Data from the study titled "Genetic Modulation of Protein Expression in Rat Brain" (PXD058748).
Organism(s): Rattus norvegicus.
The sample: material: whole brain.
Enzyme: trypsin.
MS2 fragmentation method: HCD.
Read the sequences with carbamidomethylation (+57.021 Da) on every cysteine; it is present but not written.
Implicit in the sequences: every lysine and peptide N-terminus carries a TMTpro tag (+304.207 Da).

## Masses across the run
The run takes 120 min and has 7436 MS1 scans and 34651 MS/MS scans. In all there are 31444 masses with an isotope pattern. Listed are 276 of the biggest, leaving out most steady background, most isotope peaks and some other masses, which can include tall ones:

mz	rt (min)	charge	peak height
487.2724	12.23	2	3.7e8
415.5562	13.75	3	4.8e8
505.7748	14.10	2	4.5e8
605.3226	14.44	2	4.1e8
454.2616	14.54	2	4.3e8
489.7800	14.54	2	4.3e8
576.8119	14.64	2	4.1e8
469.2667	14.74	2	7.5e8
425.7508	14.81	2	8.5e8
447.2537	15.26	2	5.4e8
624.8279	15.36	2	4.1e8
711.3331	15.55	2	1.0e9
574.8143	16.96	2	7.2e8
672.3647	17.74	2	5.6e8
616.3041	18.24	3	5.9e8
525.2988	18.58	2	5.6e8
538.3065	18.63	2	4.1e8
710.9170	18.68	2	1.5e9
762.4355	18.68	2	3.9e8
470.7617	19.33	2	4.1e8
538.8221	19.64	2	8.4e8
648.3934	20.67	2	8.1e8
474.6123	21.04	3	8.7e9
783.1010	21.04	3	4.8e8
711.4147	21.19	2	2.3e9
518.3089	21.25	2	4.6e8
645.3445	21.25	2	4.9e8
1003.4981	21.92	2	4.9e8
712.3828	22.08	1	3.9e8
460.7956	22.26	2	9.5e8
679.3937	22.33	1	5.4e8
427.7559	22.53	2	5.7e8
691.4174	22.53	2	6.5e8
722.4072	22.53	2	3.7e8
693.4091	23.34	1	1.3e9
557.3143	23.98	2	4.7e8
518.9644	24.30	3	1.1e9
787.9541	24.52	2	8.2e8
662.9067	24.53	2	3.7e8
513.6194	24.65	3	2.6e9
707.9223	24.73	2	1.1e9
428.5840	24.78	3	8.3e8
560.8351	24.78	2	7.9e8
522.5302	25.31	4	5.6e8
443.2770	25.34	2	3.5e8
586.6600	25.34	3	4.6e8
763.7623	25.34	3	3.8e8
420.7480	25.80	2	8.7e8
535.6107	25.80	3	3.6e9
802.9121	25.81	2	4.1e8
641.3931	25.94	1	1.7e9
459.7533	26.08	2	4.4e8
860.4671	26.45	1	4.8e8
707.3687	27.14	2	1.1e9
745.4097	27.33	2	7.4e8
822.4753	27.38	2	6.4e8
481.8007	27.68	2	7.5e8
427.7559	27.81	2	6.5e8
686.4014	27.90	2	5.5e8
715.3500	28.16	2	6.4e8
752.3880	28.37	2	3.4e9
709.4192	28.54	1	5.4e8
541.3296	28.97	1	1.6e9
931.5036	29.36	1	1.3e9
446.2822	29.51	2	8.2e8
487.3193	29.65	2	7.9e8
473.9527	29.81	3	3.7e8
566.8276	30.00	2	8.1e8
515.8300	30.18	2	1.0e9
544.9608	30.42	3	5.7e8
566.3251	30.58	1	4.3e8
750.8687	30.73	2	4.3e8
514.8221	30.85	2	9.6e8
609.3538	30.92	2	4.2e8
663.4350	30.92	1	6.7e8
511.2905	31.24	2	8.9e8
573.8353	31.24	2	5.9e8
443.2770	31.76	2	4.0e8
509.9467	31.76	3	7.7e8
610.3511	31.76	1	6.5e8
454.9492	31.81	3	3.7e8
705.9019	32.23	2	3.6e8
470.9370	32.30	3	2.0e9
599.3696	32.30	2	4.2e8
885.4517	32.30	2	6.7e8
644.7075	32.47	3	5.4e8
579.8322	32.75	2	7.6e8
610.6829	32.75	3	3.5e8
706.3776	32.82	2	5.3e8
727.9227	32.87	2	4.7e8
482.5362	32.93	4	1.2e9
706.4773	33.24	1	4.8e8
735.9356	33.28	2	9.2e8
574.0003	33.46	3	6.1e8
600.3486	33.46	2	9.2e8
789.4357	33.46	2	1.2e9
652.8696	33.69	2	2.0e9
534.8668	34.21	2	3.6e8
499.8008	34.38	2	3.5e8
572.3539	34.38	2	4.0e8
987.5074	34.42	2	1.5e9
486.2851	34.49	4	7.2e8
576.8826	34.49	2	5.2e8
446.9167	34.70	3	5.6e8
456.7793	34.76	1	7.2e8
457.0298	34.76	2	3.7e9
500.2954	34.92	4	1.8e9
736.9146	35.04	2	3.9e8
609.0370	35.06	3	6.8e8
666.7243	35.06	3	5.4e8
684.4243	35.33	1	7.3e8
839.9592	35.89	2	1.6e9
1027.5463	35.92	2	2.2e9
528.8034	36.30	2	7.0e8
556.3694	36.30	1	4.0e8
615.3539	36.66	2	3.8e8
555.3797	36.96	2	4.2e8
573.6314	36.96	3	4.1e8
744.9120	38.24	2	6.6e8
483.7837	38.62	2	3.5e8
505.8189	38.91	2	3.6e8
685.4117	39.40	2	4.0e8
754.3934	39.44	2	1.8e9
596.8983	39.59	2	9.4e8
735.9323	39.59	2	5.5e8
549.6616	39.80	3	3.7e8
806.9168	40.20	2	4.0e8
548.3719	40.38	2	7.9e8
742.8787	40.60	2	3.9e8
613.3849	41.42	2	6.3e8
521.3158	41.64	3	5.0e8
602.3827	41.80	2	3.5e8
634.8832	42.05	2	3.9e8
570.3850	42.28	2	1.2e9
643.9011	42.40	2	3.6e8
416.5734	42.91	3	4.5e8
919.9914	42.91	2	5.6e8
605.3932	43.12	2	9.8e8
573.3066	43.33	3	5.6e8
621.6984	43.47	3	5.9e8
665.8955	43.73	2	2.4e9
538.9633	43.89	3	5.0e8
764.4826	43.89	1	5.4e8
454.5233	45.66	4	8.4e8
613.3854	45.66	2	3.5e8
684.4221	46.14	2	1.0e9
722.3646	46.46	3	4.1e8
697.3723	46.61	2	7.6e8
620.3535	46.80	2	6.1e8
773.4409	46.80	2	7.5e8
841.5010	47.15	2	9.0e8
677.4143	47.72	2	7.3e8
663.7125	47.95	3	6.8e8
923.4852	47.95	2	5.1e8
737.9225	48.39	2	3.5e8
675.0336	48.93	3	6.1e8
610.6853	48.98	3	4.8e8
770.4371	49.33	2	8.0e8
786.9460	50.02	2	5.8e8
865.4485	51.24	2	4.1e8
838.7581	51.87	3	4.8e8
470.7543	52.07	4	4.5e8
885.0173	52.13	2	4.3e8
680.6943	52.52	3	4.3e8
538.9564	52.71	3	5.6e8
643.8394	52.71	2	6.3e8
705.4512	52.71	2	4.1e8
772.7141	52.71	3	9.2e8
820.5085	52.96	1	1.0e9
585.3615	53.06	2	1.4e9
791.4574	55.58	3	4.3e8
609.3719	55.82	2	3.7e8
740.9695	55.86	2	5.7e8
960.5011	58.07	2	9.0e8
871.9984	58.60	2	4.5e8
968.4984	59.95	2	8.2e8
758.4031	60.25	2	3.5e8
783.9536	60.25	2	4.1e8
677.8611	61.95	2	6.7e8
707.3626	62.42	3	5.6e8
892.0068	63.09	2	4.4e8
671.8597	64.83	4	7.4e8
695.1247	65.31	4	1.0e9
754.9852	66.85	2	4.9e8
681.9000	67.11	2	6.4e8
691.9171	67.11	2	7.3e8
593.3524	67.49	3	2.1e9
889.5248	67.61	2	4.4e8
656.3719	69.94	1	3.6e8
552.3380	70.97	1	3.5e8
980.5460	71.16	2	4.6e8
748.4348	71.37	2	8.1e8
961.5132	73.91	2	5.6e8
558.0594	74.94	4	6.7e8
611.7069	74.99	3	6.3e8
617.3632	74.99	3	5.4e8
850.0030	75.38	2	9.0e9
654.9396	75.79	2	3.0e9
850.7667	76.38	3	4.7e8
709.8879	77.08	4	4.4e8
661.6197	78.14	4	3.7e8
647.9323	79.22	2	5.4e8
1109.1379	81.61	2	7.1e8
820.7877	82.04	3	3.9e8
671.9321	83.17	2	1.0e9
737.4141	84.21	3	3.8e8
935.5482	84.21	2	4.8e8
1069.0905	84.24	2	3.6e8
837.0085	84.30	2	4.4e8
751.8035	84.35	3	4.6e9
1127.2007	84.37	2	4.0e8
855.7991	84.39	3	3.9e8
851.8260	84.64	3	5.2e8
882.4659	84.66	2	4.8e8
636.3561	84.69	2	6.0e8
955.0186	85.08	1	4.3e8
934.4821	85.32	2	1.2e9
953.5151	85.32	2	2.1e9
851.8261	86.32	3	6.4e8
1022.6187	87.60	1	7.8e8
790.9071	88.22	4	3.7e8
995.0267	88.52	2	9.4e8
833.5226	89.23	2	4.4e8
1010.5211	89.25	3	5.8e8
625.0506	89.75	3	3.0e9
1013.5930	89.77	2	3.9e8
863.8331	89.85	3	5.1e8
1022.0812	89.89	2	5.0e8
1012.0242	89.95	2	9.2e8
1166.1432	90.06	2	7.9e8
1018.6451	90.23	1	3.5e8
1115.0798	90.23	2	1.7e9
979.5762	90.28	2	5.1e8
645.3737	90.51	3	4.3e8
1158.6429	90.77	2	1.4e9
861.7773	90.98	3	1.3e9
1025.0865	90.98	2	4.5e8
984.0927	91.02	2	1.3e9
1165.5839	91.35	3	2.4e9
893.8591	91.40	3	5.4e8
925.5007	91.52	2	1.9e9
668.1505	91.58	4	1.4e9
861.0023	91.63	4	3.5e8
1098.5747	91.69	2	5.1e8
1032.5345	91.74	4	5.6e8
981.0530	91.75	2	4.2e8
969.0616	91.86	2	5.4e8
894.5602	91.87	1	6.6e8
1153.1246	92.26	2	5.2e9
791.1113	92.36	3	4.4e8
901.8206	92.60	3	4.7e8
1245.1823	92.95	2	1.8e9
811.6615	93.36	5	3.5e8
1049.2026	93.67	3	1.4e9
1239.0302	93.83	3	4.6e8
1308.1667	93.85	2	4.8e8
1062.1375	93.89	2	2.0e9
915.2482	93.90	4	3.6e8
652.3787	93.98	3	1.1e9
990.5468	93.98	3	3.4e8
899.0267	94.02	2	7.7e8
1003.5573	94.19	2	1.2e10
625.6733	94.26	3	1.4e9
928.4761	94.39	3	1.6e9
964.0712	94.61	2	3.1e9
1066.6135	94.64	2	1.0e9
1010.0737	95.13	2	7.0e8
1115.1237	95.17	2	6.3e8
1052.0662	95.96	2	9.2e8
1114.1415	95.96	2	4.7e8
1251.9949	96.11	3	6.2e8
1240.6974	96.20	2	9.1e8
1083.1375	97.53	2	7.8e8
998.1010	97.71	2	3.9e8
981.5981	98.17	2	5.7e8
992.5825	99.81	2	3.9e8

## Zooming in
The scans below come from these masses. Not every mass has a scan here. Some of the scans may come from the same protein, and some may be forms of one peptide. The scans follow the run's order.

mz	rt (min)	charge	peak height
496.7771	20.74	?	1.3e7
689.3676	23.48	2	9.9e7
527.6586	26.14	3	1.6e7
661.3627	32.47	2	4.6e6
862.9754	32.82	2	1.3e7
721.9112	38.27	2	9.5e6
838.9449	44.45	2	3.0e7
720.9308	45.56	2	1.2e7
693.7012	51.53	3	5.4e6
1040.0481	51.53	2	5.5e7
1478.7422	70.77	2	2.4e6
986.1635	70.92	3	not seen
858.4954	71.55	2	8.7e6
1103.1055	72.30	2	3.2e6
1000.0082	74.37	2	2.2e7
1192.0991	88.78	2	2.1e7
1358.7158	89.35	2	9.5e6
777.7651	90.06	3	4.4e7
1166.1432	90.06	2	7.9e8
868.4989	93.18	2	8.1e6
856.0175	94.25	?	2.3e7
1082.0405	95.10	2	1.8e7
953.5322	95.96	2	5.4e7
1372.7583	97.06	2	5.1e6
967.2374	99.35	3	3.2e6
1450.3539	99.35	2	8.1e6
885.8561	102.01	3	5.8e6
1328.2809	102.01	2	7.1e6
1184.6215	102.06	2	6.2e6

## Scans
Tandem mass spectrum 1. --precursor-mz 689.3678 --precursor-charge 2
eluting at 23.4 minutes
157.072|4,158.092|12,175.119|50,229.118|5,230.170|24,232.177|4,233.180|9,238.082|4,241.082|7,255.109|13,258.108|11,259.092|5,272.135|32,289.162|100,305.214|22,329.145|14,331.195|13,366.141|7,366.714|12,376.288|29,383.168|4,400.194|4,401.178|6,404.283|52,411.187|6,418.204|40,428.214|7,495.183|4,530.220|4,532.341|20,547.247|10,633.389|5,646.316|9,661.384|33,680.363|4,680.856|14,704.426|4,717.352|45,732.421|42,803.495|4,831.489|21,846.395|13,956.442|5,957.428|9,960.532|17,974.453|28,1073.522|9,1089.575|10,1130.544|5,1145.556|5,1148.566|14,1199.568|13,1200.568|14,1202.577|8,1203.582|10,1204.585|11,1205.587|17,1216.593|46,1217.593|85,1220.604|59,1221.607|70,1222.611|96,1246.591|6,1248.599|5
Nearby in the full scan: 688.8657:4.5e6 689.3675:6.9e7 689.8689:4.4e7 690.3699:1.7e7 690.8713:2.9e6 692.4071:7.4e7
Putative IDs: {"VQEAVEENR": 0.99}
Labelled peaks:
y2: 289.162
b1: 404.283
y1: 175.119
y6: 717.352
b4: 732.421
y3: 418.204
b3: 661.384
y2-NH3: 272.135
a1: 376.288
y8: 974.453
cleaved tag: 305.214
b5: 831.489
b2: 532.341
b6: 960.532
internal QEA: 329.145
precursor-NH3^2+: 680.856
y7: 846.395
y1-NH3: 158.092
internal QE: 258.108
b7: 1089.575
y4: 547.247
y5: 646.316
y8-NH3: 957.428
internal EE-H2O: 241.082
internal QEAV: 428.214
y3-NH3: 401.178
a3: 633.389
internal EE: 259.092
y8-H2O: 956.442
internal VE: 229.118
a4: 704.426
a5: 803.495
precursor-H2O^2+: 680.363
y4-NH3: 530.220
y3-H2O: 400.194

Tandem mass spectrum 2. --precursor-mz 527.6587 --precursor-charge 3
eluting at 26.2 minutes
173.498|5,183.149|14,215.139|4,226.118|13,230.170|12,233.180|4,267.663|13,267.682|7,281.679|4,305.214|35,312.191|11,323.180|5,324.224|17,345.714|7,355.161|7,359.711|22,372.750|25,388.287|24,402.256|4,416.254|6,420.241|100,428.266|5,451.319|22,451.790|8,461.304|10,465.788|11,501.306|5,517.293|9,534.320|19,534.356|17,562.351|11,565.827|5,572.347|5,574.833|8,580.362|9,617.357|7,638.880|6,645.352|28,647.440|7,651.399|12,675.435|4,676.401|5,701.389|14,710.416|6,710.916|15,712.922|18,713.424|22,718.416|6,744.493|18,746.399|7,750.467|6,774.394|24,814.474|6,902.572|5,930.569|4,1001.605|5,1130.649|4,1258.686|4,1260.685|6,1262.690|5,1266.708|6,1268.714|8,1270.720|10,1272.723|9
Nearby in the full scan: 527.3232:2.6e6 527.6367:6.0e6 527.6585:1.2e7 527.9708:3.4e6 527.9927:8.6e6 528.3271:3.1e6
Putative IDs: {"RQEIVAEK": 0.99}
Labelled peaks:
cleaved tag: 305.214
y1: 451.319
b3^2+: 359.711
b3-NH3: 701.389
y3: 651.399
y2-H2O: 562.351
b5^2+: 465.788
y2: 580.362
b4-NH3: 814.474
b3: 718.416
b4^2+: 416.254
y4: 750.467
a5: 902.572
b6^2+: 501.306
b2-NH3: 572.347
b7^2+: 565.827
b6: 1001.605
y2-H2O^2+: 281.679
b5: 930.569
b7: 1130.649

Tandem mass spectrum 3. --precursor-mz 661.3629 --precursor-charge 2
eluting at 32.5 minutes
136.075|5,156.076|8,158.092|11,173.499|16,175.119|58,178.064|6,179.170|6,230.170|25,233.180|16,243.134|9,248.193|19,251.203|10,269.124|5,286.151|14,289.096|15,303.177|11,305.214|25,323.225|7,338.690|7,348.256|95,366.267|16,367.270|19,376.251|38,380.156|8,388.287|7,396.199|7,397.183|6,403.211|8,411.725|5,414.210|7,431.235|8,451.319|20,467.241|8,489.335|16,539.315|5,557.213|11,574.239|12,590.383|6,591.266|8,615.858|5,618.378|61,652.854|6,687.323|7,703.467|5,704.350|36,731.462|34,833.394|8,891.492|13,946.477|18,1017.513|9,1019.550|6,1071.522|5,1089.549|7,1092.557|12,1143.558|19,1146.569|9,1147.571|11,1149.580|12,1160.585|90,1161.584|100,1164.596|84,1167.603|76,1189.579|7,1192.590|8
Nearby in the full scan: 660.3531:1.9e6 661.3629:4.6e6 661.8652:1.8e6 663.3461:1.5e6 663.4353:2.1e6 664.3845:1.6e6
Putative IDs: {"ALEICQQR": 0.99}
Labelled peaks:
a1: 348.256
b3: 618.378
y1: 175.119
b1: 376.251
y5: 704.350
b4: 731.462
cleaved tag: 305.214
y7: 946.477
b2: 489.335
y2-NH3: 286.151
b5: 891.492
y4-NH3: 574.239
y1-NH3: 158.092
y2: 303.177
y3: 431.235
y6: 833.394
y4: 591.266
y5-NH3: 687.323
y3-NH3: 414.210
b6: 1019.550
a3: 590.383
precursor-NH3^2+: 652.854
a4: 703.467

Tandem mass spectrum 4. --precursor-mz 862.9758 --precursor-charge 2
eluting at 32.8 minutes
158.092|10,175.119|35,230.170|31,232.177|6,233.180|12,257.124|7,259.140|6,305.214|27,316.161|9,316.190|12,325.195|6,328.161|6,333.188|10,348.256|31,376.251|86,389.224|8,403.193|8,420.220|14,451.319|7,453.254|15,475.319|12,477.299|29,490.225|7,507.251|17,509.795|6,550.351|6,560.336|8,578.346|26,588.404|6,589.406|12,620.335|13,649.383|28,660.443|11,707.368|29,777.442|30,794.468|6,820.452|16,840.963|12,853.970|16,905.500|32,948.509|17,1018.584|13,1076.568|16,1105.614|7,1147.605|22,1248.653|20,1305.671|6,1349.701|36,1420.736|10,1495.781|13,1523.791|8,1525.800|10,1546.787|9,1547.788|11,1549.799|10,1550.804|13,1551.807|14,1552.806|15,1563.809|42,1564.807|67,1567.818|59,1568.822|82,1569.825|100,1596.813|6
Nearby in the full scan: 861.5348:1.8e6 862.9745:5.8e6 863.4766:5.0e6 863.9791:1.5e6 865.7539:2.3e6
Putative IDs: {"ATTAQQISLSSGTR": 0.99}
Labelled peaks:
b1: 376.251
y13: 1349.701
y1: 175.119
b6: 905.500
a1: 348.256
b5: 777.442
y7: 707.368
b2: 477.299
b4: 649.383
cleaved tag: 305.214
b3: 578.346
y11: 1147.605
y12: 1248.653
y9: 948.509
y5: 507.251
precursor-H2O^2+: 853.970
y8: 820.452
y10: 1076.568
y4: 420.220
b7: 1018.584
y6: 620.335
y3: 333.188
y1-NH3: 158.092
y3-NH3: 316.161
b3-H2O: 560.336
y4-NH3: 403.193
y5-NH3: 490.225
internal QQ: 257.124
b8: 1105.614
y2-NH3: 259.140
a3: 550.351
internal AQQ: 328.161

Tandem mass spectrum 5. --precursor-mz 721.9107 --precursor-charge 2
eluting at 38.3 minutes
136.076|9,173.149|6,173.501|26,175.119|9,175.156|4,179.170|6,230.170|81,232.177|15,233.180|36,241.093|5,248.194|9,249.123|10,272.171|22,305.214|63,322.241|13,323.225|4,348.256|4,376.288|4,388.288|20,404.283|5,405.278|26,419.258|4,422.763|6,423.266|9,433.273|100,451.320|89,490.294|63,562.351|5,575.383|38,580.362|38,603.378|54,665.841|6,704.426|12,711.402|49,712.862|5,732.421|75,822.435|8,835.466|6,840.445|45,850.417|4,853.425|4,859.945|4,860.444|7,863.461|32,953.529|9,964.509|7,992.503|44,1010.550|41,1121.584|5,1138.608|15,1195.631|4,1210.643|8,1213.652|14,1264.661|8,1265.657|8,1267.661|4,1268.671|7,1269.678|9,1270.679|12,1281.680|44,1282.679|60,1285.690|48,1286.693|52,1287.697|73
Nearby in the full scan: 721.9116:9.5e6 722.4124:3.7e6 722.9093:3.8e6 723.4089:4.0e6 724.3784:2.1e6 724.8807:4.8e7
Putative IDs: {"QGIEMEK": 0.99}
Labelled peaks:
b1: 433.273
y1: 451.320
b4: 732.421
b2: 490.294
cleaved tag: 305.214
b3: 603.378
y3: 711.402
y4: 840.445
b6: 992.503
y6: 1010.550
a3: 575.383
y2: 580.362
b5: 863.461
a1: 405.278
a4: 704.426
y5: 953.529
y4-H2O: 822.435
a6: 964.509
a5: 835.466
y2-H2O: 562.351

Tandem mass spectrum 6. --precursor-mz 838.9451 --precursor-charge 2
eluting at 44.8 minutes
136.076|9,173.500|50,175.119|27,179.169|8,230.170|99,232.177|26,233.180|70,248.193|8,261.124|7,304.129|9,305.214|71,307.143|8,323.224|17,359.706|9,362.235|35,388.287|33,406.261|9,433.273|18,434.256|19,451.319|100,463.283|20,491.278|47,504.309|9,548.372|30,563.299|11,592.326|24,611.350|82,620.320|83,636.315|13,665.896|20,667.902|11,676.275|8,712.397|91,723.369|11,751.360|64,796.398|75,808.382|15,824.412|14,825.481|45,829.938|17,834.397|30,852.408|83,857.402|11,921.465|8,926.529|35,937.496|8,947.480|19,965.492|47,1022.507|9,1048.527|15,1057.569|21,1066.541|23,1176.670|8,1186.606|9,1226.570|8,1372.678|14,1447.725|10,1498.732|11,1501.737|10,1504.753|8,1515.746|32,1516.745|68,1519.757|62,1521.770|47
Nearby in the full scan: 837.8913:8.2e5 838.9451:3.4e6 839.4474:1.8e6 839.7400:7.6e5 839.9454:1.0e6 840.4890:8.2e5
Putative IDs: {"GEEMTLTCK": 0.99}
Labelled peaks:
y1: 451.319
y3: 712.397
b5: 852.408
b3: 620.320
y2: 611.350
cleaved tag: 305.214
b4: 751.360
b2: 491.278
b6: 965.492
y4: 825.481
b1: 362.235
y5: 926.529
b5-H2O: 834.397
a3: 592.326
b7: 1066.541
y6: 1057.569
a2: 463.283
b6-H2O: 947.480
precursor-H2O^2+: 829.938
b7-H2O: 1048.527
a5: 824.412
a4: 723.369
y7: 1186.606
a6: 937.496
b8: 1226.570

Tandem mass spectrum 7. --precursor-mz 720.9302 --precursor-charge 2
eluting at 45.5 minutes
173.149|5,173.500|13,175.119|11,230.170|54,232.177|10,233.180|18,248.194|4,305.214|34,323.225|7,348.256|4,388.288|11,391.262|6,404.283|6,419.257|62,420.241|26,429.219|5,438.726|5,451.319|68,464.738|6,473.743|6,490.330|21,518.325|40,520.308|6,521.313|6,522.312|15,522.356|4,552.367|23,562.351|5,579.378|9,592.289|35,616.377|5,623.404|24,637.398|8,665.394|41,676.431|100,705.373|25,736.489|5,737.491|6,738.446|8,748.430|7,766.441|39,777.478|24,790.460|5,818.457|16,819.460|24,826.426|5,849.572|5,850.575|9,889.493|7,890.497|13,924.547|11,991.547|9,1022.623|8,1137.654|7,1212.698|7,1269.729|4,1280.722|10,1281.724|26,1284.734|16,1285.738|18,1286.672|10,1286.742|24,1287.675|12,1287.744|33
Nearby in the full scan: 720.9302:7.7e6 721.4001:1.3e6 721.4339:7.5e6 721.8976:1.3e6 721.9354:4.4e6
Putative IDs: {"DGDLIATK": 0.99}
Labelled peaks:
y1: 451.319
b3: 592.289
cleaved tag: 305.214
b1: 420.241
b4: 705.373
y3: 623.404
y2: 552.367
b5: 818.457
b6: 889.493
y5: 849.572
a5: 790.460
y4: 736.489

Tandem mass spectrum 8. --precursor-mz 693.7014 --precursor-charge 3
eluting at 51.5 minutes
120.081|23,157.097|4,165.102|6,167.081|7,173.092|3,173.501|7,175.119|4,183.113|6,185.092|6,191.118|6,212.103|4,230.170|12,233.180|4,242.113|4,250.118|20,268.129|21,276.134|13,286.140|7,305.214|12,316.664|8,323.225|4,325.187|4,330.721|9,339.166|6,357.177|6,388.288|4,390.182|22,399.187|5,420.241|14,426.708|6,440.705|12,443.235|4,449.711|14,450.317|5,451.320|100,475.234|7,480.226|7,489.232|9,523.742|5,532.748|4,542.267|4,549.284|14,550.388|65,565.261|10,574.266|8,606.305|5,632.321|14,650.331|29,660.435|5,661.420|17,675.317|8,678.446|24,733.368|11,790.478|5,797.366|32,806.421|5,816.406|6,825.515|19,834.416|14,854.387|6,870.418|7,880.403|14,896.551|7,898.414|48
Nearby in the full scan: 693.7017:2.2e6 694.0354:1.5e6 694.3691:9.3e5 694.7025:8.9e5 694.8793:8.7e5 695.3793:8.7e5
Putative IDs: {"DETM(+15.99)TPSTAFQVK": 0.99}
Labelled peaks:
y1: 451.320
y2: 550.388
b5: 898.414
b4: 797.366
b3: 650.331
y3: 678.446
Imm-F: 120.081
internal TPS-H2O: 268.129
y4: 825.515
y3-NH3: 661.420
b5-CH4SO: 834.416
b2: 549.284
b3-H2O: 632.321
b1: 420.241
b5-H2O: 880.403
internal FQ: 276.134
cleaved tag: 305.214
b4-CH4SO: 733.368
a5: 870.418
internal TPS: 286.140
internal PS-H2O: 167.081
y5: 896.551
internal PSTA: 357.177
internal PS: 185.092
y3-H2O: 660.435
internal PS-CO: 157.097
internal TA: 173.092

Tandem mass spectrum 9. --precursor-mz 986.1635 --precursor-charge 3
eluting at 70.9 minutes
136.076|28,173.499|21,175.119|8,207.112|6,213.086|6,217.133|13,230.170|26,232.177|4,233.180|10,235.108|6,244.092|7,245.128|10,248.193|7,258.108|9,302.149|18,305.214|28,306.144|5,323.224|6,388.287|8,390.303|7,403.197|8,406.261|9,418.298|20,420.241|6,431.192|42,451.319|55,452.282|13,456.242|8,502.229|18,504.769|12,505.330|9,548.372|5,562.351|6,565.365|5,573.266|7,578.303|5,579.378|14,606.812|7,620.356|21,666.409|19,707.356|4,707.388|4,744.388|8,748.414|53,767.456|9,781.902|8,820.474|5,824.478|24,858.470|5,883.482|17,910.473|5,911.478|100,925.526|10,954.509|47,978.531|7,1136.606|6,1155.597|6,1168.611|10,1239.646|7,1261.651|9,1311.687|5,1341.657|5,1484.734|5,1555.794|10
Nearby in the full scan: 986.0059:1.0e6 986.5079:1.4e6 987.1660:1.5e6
Putative IDs: {"TVDQYPFGEAAYAADQTGTSQK": 0.99}
Labelled peaks:
b5: 911.478
y1: 451.319
b4: 748.414
internal PFGE: 431.192
Imm-Y: 136.076
cleaved tag: 305.214
y5: 824.478
b3: 620.356
y3: 666.409
internal PFGEA: 502.229
internal PFG: 302.149
a5: 883.482
y2: 579.378
internal PF-CO: 217.133
internal PF: 245.128
y6: 925.526
y8: 1168.611
b2: 505.330
y4: 767.456
internal GEA: 258.108
b1: 406.261
y9: 1239.646
internal DQ: 244.092
internal PFGEAA: 573.266
b7: 1155.597
y2-NH3: 562.351
internal AY: 235.108
internal AY-CO: 207.112
internal AAY: 306.144
b9: 1341.657

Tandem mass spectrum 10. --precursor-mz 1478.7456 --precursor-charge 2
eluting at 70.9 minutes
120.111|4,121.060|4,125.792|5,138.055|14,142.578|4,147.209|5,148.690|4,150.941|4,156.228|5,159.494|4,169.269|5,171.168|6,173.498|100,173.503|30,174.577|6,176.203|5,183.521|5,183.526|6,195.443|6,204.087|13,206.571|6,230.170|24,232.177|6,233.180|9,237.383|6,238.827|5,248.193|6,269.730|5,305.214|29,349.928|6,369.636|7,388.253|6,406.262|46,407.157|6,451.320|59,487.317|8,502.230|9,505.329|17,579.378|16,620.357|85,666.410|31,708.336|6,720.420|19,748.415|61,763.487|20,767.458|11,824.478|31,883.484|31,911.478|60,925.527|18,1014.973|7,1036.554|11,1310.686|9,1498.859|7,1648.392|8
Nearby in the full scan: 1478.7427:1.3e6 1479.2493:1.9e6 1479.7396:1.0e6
The same neutral mass as scan 9, at another charge and at about the same time. Recurring here: scan 9's b4, b5, y1, y2, y3, y4, y5 and y6.
Putative IDs: {"TVDQYPFGEAAYAADQTGTSQK": 0.99}
Labelled peaks:
b3: 620.357
b4: 748.415
b5: 911.478
y1: 451.320
b1: 406.262
a5: 883.484
y3: 666.410
y5: 824.478
cleaved tag: 305.214
a4: 720.420
y6: 925.527
b2: 505.329
y2: 579.378
y7-NH3: 1036.554
y4: 767.458
internal PFGEA: 502.230
y10: 1310.686
b2-H2O: 487.317
internal DQY: 407.157

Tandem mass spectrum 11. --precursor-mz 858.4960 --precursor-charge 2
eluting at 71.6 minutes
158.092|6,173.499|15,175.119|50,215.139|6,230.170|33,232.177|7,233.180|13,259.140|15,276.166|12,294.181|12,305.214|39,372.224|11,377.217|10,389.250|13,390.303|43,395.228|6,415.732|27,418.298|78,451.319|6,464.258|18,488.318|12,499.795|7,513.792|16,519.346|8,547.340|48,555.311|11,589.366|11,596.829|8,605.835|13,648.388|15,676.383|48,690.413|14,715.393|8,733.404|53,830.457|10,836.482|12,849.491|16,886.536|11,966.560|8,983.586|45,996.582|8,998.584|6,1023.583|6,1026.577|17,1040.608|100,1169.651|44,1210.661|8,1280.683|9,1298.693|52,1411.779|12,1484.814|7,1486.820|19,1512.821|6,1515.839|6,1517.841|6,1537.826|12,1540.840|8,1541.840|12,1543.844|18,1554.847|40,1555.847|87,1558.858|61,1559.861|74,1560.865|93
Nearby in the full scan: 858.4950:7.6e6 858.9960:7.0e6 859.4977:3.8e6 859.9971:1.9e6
Putative IDs: {"LEEGPPVTTVLTR": 0.99}
Labelled peaks:
y10: 1040.608
b1: 418.298
b4: 733.404
y12: 1298.693
y1: 175.119
b2: 547.340
b3: 676.383
y9: 983.586
y11: 1169.651
a1: 390.303
cleaved tag: 305.214
b7: 1026.577
precursor-H2O^2+: 849.491
a3: 648.388
y2-NH3: 259.140
y6: 690.413
y3: 389.250
y4: 488.318
internal PPV: 294.181
y2: 276.166
y5: 589.366
y8: 886.536
y3-NH3: 372.224
b5: 830.457
y12-H2O: 1280.683
a2: 519.346
b9-H2O: 1210.661
y9-NH3: 966.560
b4-H2O: 715.393
a7: 998.584
y10-NH3: 1023.583
internal PPVT: 395.228
y1-NH3: 158.092
internal LT: 215.139

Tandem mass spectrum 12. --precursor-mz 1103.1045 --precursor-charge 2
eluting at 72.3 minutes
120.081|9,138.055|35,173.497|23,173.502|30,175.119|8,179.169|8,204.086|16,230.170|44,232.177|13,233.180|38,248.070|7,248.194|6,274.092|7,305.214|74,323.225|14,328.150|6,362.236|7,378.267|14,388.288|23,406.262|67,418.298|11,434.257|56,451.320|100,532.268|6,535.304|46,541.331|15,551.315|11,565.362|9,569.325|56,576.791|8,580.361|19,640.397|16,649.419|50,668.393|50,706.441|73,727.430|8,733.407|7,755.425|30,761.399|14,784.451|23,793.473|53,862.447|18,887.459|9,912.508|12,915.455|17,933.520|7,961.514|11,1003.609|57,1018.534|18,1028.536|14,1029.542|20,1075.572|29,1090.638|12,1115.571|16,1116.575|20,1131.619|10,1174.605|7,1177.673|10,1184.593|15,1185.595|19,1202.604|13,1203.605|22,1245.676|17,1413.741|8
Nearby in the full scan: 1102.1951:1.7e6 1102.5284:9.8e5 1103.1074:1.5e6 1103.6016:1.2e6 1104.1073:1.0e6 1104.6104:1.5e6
Putative IDs: {"TYVSCLSSPLSGPTK": 0.99}
Labelled peaks:
y1: 451.320
cleaved tag: 305.214
y4: 706.441
b1: 406.262
y7: 1003.609
b2: 569.325
y5: 793.473
b3: 668.393
y3: 649.419
b4: 755.425
b7 M+1: 1116.575
b8-H2O M+1: 1185.595
b5: 915.455
b7: 1115.571
a3: 640.397
b8-H2O: 1184.593
a2: 541.331
a1: 378.267
b6: 1028.536
b8: 1202.604
y8: 1090.638
b2-H2O: 551.315
y9: 1177.673
a5: 887.459
a4: 727.430
internal SC: 248.070
a8: 1174.605

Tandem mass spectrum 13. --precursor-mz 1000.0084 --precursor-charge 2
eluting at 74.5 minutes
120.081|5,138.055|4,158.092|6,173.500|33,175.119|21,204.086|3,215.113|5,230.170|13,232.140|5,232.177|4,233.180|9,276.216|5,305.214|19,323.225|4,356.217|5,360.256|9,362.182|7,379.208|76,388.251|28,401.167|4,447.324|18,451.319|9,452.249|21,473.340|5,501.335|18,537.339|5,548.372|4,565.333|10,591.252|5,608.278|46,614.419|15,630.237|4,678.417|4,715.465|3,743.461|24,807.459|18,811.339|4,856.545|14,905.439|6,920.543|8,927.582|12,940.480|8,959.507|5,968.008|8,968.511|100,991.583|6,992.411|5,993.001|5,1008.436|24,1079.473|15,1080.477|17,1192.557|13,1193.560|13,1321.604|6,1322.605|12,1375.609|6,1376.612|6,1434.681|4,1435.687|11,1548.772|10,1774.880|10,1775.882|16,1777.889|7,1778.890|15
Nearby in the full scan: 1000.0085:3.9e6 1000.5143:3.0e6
Putative IDs: {"M(+15.99)ILEIAPTSDNDFGR": 0.99}
Labelled peaks:
y3: 379.208
y5: 608.278
b4-CH4SO: 743.461
y9: 1008.436
y1: 175.119
b1: 452.249
cleaved tag: 305.214
b2-CH4SO: 501.335
b4: 807.459
y10 M+1: 1080.477
b3-CH4SO: 614.419
y10: 1079.473
b5-CH4SO: 856.545
y11 M+1: 1193.560
y11: 1192.557
b6-CH4SO: 927.582
b2: 565.333
precursor-CH4SO^2+: 968.008
b5: 920.543
y3-NH3: 362.182
y1-NH3: 158.092
y12: 1321.604
b6: 991.583
a2: 537.339
y2-NH3: 215.113
y2: 232.140
Imm-F: 120.081
internal ILE: 356.217
y5-NH3: 591.252
b3: 678.417
internal PTSD: 401.167
internal PTSDND: 630.237
y13: 1434.681

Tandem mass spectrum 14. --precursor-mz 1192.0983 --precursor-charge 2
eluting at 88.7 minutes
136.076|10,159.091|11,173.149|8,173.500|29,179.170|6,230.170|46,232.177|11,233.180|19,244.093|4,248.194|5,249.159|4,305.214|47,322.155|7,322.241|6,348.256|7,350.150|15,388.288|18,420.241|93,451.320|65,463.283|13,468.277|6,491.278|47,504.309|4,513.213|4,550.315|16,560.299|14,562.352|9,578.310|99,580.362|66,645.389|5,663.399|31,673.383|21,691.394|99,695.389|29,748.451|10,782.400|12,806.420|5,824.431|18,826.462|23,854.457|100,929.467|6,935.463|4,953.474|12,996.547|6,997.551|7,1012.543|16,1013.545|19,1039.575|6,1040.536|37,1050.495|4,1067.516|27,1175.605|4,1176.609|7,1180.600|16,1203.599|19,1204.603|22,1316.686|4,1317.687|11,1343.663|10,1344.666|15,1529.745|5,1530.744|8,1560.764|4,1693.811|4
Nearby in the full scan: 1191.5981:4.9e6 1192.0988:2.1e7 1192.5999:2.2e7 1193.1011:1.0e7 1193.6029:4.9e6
Putative IDs: {"DASLYWYINEEDEK": 0.99}
Labelled peaks:
b5: 854.457
b4: 691.394
b3: 578.310
b1: 420.241
y2: 580.362
y1: 451.320
b2: 491.278
cleaved tag: 305.214
b6: 1040.536
a4: 663.399
y3: 695.389
y6: 1067.516
a5: 826.462
b7 M+1: 1204.603
b4-H2O: 673.383
b7: 1203.599
a6 M+1: 1013.545
y4: 824.431
a6: 1012.543
y7: 1180.600
a3: 550.315
y8 M+1: 1344.666
internal YW: 350.150
b3-H2O: 560.299
a2: 463.283
y5: 953.474
Imm-W: 159.091
Imm-Y: 136.076
y8: 1343.663
y2-H2O: 562.352
y9 M+1: 1530.744
internal YW-CO: 322.155
y9: 1529.745
y4-H2O: 806.420
internal NE: 244.093
b8: 1316.686
internal YWY: 513.213
y5-H2O: 935.463
a7: 1175.605
y6-NH3: 1050.495

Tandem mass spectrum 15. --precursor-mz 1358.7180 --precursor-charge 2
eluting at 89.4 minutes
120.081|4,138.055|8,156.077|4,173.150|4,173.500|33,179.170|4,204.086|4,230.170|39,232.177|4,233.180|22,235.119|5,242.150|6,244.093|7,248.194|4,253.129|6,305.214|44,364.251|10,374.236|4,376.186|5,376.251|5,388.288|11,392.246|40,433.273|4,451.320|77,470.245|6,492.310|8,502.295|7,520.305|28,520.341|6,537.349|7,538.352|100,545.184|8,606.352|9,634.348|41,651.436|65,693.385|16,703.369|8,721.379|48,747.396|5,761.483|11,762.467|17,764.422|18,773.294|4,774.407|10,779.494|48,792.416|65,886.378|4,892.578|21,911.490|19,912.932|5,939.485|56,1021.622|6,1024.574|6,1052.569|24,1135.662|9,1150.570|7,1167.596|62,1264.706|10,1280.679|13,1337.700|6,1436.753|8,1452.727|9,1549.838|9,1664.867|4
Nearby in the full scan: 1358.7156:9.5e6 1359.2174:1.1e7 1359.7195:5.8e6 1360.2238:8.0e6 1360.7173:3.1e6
Putative IDs: {"SQNSAFLDLGDENEIQLSK": 0.99}
Labelled peaks:
y2: 538.352
y1: 451.320
b5: 792.416
y3: 651.436
b8: 1167.596
b6: 939.485
y4: 779.494
b4: 721.379
cleaved tag: 305.214
b3: 634.348
b1: 392.246
b2: 520.305
b7: 1052.569
y5: 892.578
a6: 911.490
a5: 764.422
y4-NH3: 762.467
a4: 693.385
b9: 1280.679
y4-H2O: 761.483
y8: 1264.706
a1: 364.251
b5-H2O: 774.407
a3: 606.352
b11: 1452.727
y7: 1135.662
y11: 1549.838
b4-H2O: 703.369
y10: 1436.753
a2: 492.310
b2-H2O: 502.295
b8-NH3: 1150.570
internal EN: 244.093
a7: 1024.574
b10: 1337.700
y2-H2O: 520.341
internal IQ: 242.150
y6: 1021.622
internal FLD: 376.186
y12: 1664.867
Imm-F: 120.081

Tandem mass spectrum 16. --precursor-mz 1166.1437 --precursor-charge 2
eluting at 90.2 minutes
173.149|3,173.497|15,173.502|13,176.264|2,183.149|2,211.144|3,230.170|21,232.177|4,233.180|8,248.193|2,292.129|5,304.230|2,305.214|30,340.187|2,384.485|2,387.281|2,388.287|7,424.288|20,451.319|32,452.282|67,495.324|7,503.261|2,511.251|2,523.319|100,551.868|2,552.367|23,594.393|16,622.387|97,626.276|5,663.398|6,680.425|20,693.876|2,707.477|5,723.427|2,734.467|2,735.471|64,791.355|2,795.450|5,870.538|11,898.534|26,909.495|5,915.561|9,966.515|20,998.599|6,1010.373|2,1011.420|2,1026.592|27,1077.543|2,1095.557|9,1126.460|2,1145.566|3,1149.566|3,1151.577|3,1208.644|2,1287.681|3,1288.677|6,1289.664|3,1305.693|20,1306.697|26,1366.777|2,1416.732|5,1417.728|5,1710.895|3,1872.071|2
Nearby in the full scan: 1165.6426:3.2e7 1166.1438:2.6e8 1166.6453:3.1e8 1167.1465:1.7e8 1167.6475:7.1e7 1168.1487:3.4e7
Putative IDs: {"FAVLYQPLEGNDQTK": 0.99}
Labelled peaks:
b2: 523.319
b3: 622.387
b1: 452.282
b4: 735.471
y1: 451.319
cleaved tag: 305.214
b6: 1026.592
y9 M+1: 1306.697
b5: 898.534
y2: 552.367
y9: 1305.693
y6: 966.515
a1: 424.288
y3: 680.425
a3: 594.393
a5: 870.538
y7: 1095.557
a2: 495.324
y3-NH3: 663.398
y9-NH3: 1288.677
a6: 998.599
internal PLEGND: 626.276
y5: 909.495
internal YQ: 292.129
y4: 795.450
a4: 707.477
y10-NH3 M+1: 1417.728
y10-NH3: 1416.732
y9-H2O: 1287.681
internal PL: 211.144
y7-H2O: 1077.543
y8: 1208.644
internal PLE: 340.187
internal PL-CO: 183.149
internal PLEGN: 511.251

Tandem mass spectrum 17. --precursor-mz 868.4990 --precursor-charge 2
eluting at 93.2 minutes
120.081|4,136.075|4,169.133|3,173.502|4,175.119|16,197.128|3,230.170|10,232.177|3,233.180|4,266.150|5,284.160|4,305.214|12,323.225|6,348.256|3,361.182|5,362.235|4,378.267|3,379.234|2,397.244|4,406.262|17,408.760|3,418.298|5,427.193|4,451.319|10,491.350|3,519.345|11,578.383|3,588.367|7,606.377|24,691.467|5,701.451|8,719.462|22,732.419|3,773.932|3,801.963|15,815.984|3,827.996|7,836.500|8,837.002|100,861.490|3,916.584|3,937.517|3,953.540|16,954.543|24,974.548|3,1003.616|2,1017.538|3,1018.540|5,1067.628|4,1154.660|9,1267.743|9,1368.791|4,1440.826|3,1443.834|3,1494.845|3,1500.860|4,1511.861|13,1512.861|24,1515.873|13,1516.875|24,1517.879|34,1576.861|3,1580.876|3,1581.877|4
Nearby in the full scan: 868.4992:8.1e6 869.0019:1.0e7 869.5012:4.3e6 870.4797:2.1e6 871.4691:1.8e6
Putative IDs: {"TLSIPVSLLM(+15.99)GER": 0.99}
Labelled peaks:
b3: 606.377
b4: 719.462
b1: 406.262
y9-CH4SO: 953.540
y1: 175.119
cleaved tag: 305.214
b2: 519.345
b4-H2O: 701.451
precursor-CH4SO^2+: 836.500
b3-H2O: 588.367
a4: 691.467
y3: 361.182
internal PVS-H2O: 266.150
internal SIPV: 397.244
internal PVS: 284.160
a1: 378.267
y9: 1017.538
a3: 578.383
a2: 491.350

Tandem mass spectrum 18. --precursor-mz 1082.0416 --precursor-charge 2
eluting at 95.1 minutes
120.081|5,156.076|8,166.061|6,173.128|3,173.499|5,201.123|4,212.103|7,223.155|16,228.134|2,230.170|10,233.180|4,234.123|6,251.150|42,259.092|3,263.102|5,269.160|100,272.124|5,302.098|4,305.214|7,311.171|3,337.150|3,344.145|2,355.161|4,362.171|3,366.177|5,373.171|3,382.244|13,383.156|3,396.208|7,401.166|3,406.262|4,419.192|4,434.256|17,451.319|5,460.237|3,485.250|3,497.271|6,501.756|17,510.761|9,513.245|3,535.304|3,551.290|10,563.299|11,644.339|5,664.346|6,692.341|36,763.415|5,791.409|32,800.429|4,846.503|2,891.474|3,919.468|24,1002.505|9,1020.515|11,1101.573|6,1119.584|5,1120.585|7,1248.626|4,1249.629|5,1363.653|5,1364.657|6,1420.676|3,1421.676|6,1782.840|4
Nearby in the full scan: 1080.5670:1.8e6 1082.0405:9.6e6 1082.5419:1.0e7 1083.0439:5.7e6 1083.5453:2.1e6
Putative IDs: {"EEEVQTVEDGVFDIHL": 0.99}
Labelled peaks:
y2: 269.160
y2-H2O: 251.150
b3: 692.341
b4: 791.409
b5: 919.468
b1: 434.256
y3: 382.244
b6: 1020.515
b2: 563.299
b6-H2O: 1002.505
cleaved tag: 305.214
b7 M+1: 1120.585
b9 M+1: 1364.657
b7-H2O: 1101.573
y4: 497.271
a3: 664.346
internal DIH: 366.177
b7: 1119.584
y5: 644.339
a4: 763.415
Imm-F: 120.081
b8 M+1: 1249.629
b9: 1363.653
internal FD: 263.102
internal DGV: 272.124
internal TV: 201.123
internal DGVF: 419.192
y7: 800.429
b8: 1248.626
a1: 406.262
internal EDG: 302.098
internal VEDG: 401.166
b10: 1420.676
internal FDIH: 513.245
a2: 535.304
a5: 891.474
internal EE: 259.092
internal TV-CO: 173.128
internal VFD: 362.171
internal VED: 344.145
internal VQ: 228.134

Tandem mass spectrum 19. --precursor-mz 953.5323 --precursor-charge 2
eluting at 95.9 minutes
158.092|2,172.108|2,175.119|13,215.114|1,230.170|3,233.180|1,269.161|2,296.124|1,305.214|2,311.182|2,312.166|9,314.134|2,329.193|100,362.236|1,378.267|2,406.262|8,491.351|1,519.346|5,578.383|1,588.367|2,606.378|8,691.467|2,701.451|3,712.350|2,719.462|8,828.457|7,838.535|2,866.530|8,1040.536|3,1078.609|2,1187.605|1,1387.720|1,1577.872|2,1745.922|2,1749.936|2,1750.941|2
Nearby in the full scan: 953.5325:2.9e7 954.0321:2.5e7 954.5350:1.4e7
Putative IDs: {"TLSLFPDTLLGDPGR": 0.99}
Labelled peaks:
y3: 329.193
y1: 175.119
y3-NH3: 312.166
b5: 866.530
b3: 606.378
b1: 406.262
b4: 719.462
y8: 828.457
b2: 519.346
y10: 1040.536
b4-H2O: 701.451
y3-H2O: 311.182
cleaved tag: 305.214
a4: 691.467
a5: 838.535
internal PDT: 314.134
a1: 378.267
b3-H2O: 588.367
b7: 1078.609
y1-NH3: 158.092
b12: 1577.872
y11: 1187.605
y2-NH3: 215.114
internal PDT-H2O: 296.124
y13: 1387.720
a2: 491.351
a3: 578.383

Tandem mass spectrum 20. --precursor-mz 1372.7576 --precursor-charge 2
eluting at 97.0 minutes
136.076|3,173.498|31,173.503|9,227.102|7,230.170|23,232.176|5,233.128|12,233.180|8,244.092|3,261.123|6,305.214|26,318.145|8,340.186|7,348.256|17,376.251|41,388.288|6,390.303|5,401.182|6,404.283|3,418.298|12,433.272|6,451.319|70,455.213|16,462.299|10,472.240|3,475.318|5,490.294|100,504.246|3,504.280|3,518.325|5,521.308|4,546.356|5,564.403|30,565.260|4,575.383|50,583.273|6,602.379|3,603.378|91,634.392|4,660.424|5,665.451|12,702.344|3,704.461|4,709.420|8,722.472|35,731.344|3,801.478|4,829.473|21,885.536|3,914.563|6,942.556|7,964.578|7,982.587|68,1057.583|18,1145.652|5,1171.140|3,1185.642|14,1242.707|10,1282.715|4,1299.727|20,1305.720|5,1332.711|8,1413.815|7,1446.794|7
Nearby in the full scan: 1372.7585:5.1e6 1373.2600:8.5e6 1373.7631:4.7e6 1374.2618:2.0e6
Putative IDs: {"ANLPELDQFLGPYPYGTLK": 0.99}
Labelled peaks:
b2: 490.294
b3: 603.378
y1: 451.319
y6: 982.587
a3: 575.383
b1: 376.251
y4: 722.472
y2: 564.403
cleaved tag: 305.214
b5: 829.473
y9: 1299.727
b7: 1057.583
a1: 348.256
internal PELD: 455.213
b8: 1185.642
internal PY-CO: 233.128
y3: 665.451
a2: 462.299
y8: 1242.707
b9: 1332.711
internal GPY: 318.145
internal PE: 227.102
y6-H2O: 964.578
b6: 942.556
internal LPE: 340.186
a6: 914.563
internal PELDQ: 583.273
internal PY: 261.123
y7: 1145.652
a5: 801.478
y4-H2O: 704.461
internal LDQF: 504.246
Imm-Y: 136.076
y5: 885.536
internal DQ: 244.092

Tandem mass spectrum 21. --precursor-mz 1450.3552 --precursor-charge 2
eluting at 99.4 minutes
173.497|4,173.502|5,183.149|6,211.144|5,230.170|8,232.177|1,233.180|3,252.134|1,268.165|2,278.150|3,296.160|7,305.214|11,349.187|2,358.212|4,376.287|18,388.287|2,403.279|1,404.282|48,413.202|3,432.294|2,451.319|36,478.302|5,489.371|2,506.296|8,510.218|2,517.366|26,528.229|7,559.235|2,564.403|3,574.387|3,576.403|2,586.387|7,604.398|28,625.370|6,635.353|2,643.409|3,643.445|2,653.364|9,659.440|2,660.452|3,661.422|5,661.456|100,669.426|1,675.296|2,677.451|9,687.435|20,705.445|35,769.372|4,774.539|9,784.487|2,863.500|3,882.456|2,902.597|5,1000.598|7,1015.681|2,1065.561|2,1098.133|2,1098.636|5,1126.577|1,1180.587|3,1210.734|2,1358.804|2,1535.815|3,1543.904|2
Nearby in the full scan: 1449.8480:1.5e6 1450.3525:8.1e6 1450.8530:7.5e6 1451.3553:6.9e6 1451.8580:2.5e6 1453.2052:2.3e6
Putative IDs: {"VISTPPTPIFPISDDIGAIPIK": 0.98}
Labelled peaks:
y3: 661.456
b1: 404.282
y1: 451.319
b4: 705.445
b3: 604.398
b2: 517.366
b4-H2O: 687.435
a1: 376.287
cleaved tag: 305.214
internal PPTPIF: 653.364
a4: 677.451
y4: 774.539
internal PPTPI: 506.296
b3-H2O: 586.387
internal PISDD: 528.229
internal TPP: 296.160
b7: 1000.598
internal PI-CO: 183.149
y6: 902.597
internal PI: 211.144
internal PIF: 358.212
internal TPP-H2O: 278.150
internal PISD: 413.202
y2: 564.403
a2: 489.371
b5-H2O: 784.487
y3-H2O: 643.445
b9: 1210.734
y18^2+: 1098.133
y7: 1015.681
a3: 576.403

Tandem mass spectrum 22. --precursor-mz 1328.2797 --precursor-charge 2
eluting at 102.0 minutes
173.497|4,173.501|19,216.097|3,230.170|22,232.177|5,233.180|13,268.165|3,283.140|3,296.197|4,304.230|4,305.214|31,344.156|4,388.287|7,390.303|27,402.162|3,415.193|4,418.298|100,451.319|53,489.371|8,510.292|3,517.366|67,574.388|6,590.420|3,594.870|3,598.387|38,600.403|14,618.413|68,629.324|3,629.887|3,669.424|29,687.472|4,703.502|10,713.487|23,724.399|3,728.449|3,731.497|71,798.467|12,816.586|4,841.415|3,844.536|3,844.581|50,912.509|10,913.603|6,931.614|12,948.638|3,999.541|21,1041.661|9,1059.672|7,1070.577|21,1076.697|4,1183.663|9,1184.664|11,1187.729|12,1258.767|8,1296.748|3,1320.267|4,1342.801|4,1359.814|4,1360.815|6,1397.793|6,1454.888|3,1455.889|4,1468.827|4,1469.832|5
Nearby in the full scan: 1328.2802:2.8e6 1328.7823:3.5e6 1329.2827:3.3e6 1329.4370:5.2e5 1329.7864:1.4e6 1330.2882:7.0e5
Putative IDs: {"LVTLISQQATLLASNEAFK": 0.99}
Labelled peaks:
b1: 418.298
b4: 731.497
b3: 618.413
b2: 517.366
y1: 451.319
b5: 844.581
y2: 598.387
cleaved tag: 305.214
y3: 669.424
a1: 390.303
b4-H2O: 713.487
y6: 999.541
y7: 1070.577
b3-H2O: 600.403
b8: 1187.729
y4: 798.467
b6: 931.614
y8 M+1: 1184.664
a4: 703.502
y5: 912.509
y8: 1183.663
b7-H2O: 1041.661
b9: 1258.767
a2: 489.371
b7: 1059.672
b10 M+1: 1360.815
y10: 1397.793
b6-H2O: 913.603
y11 M+1: 1469.832
a5: 816.586
b10: 1359.814
y11: 1468.827
internal SQQA: 415.193
b11-H2O M+1: 1455.889
internal SQQ: 344.156
y9: 1296.748
internal SQ: 216.097
b11-H2O: 1454.888
a3: 590.420
internal ASNE: 402.162

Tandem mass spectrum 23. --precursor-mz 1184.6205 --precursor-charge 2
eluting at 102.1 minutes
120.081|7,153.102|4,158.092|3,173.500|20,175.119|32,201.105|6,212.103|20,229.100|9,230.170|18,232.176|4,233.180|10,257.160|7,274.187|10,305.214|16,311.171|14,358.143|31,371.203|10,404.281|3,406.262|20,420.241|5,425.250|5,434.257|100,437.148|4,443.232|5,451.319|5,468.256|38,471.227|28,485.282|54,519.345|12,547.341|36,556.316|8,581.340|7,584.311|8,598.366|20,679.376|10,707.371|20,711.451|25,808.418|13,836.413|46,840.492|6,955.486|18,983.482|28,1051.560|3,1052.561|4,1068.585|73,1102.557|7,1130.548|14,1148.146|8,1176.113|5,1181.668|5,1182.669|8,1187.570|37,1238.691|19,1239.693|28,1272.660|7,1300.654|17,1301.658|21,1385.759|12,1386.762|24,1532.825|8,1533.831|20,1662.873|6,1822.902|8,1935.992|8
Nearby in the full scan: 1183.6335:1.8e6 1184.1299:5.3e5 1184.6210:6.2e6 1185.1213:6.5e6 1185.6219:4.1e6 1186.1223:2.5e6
Putative IDs: {"ELCEFFGIPMEILPNVR": 0.99}
Labelled peaks:
b1: 434.257
y9: 1068.585
y4: 485.282
b4: 836.413
y4-NH3: 468.256
b7: 1187.570
b2: 547.341
y1: 175.119
internal PME: 358.143
y11 M+1: 1239.693
internal IPME: 471.227
b5: 983.482
y6: 711.451
b8 M+1: 1301.658
internal PN: 212.103
y5: 598.366
a1: 406.262
b3: 707.371
y11: 1238.691
a5: 955.486
b8: 1300.654
cleaved tag: 305.214
b6: 1130.548
internal PNV: 311.171
a4: 808.418
y12: 1385.759
a2: 519.345
y3-NH3: 371.203
y2: 274.187
a3: 679.376
internal PM: 229.100
internal PMEIL: 584.311
y13: 1532.825
y10 M+1: 1182.669
y5-NH3: 581.340
y2-NH3: 257.160
a6: 1102.557
Imm-F: 120.081
a8: 1272.660
internal PM-CO: 201.105
y7: 840.492
precursor-NH3^2+: 1176.113
y10: 1181.668
internal CEF: 437.148
y9-NH3 M+1: 1052.561
y9-NH3: 1051.560
y1-NH3: 158.092

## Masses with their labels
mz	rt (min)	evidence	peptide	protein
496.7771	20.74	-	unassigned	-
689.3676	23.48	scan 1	VQEAVEENR	Gk
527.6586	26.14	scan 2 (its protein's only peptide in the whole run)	RQEIVAEK	Coro1c (rests on one peptide)
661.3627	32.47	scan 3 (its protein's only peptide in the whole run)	ALEICQQR	Vps41 (rests on one peptide)
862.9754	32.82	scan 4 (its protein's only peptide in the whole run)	ATTAQQISLSSGTR	Sugp2 (rests on one peptide)
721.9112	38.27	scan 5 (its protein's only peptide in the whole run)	QGIEMEK	Ferry3 (rests on one peptide)
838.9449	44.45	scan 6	GEEMTLTCK	Ncam2
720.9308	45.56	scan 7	DGDLIATK	Calu
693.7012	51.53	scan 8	DETM(+15.99)TPSTAFQVK	Cntn1
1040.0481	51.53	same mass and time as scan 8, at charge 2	DETM(+15.99)TPSTAFQVK	Cntn1
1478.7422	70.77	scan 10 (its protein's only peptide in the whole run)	TVDQYPFGEAAYAADQTGTSQK	UPF0669 protein C6orf120 homolog (Q6AY64) (rests on one peptide)
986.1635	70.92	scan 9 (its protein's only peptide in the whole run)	TVDQYPFGEAAYAADQTGTSQK	UPF0669 protein C6orf120 homolog (Q6AY64) (rests on one peptide)
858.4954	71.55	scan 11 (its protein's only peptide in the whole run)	LEEGPPVTTVLTR	Pdha1 (rests on one peptide)
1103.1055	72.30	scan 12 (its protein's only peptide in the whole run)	TYVSCLSSPLSGPTK	Akap1 (rests on one peptide)
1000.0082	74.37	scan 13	M(+15.99)ILEIAPTSDNDFGR	Ncam2
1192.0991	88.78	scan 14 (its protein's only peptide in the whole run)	DASLYWYINEEDEK	Cnksr2 (rests on one peptide)
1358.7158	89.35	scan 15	SQNSAFLDLGDENEIQLSK	Cadps2
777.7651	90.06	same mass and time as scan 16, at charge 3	FAVLYQPLEGNDQTK	Ptprz1
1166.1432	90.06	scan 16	FAVLYQPLEGNDQTK	Ptprz1
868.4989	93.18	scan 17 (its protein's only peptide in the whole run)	TLSIPVSLLM(+15.99)GER	Gaa (rests on one peptide)
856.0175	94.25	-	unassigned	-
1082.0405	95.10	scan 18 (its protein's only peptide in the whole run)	EEEVQTVEDGVFDIHL	Rasgrp2 (rests on one peptide)
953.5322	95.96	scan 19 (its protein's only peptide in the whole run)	TLSLFPDTLLGDPGR	Kcna6 (rests on one peptide)
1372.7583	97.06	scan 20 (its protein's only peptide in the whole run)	ANLPELDQFLGPYPYGTLK	Aar2 (rests on one peptide)
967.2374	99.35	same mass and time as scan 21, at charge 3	VISTPPTPIFPISDDIGAIPIK	Ptprz1
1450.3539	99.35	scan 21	VISTPPTPIFPISDDIGAIPIK	Ptprz1
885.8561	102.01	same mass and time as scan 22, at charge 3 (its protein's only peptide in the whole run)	LVTLISQQATLLASNEAFK	Bcap31 (rests on one peptide)
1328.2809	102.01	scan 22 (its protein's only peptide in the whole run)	LVTLISQQATLLASNEAFK	Bcap31 (rests on one peptide)
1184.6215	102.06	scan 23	ELCEFFGIPMEILPNVR	Gk

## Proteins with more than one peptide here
- Scans 1 and 23: 2 peptides of Glycerol kinase (Gk, Q63060). These scans cover residues 164-172 and 218-234 of its 559 residues.
- Scans 6 and 13: 2 peptides of Neural cell adhesion molecule 2 (Ncam2, A0ABK0LEM6). These scans cover residues 225-233 and 458-472 of its 837 residues.
- Scans 16 and 21: 2 peptides of Receptor-type tyrosine-protein phosphatase zeta (Ptprz1, Q62656). These scans cover residues 346-360 and 1682-1703 of its 2316 residues.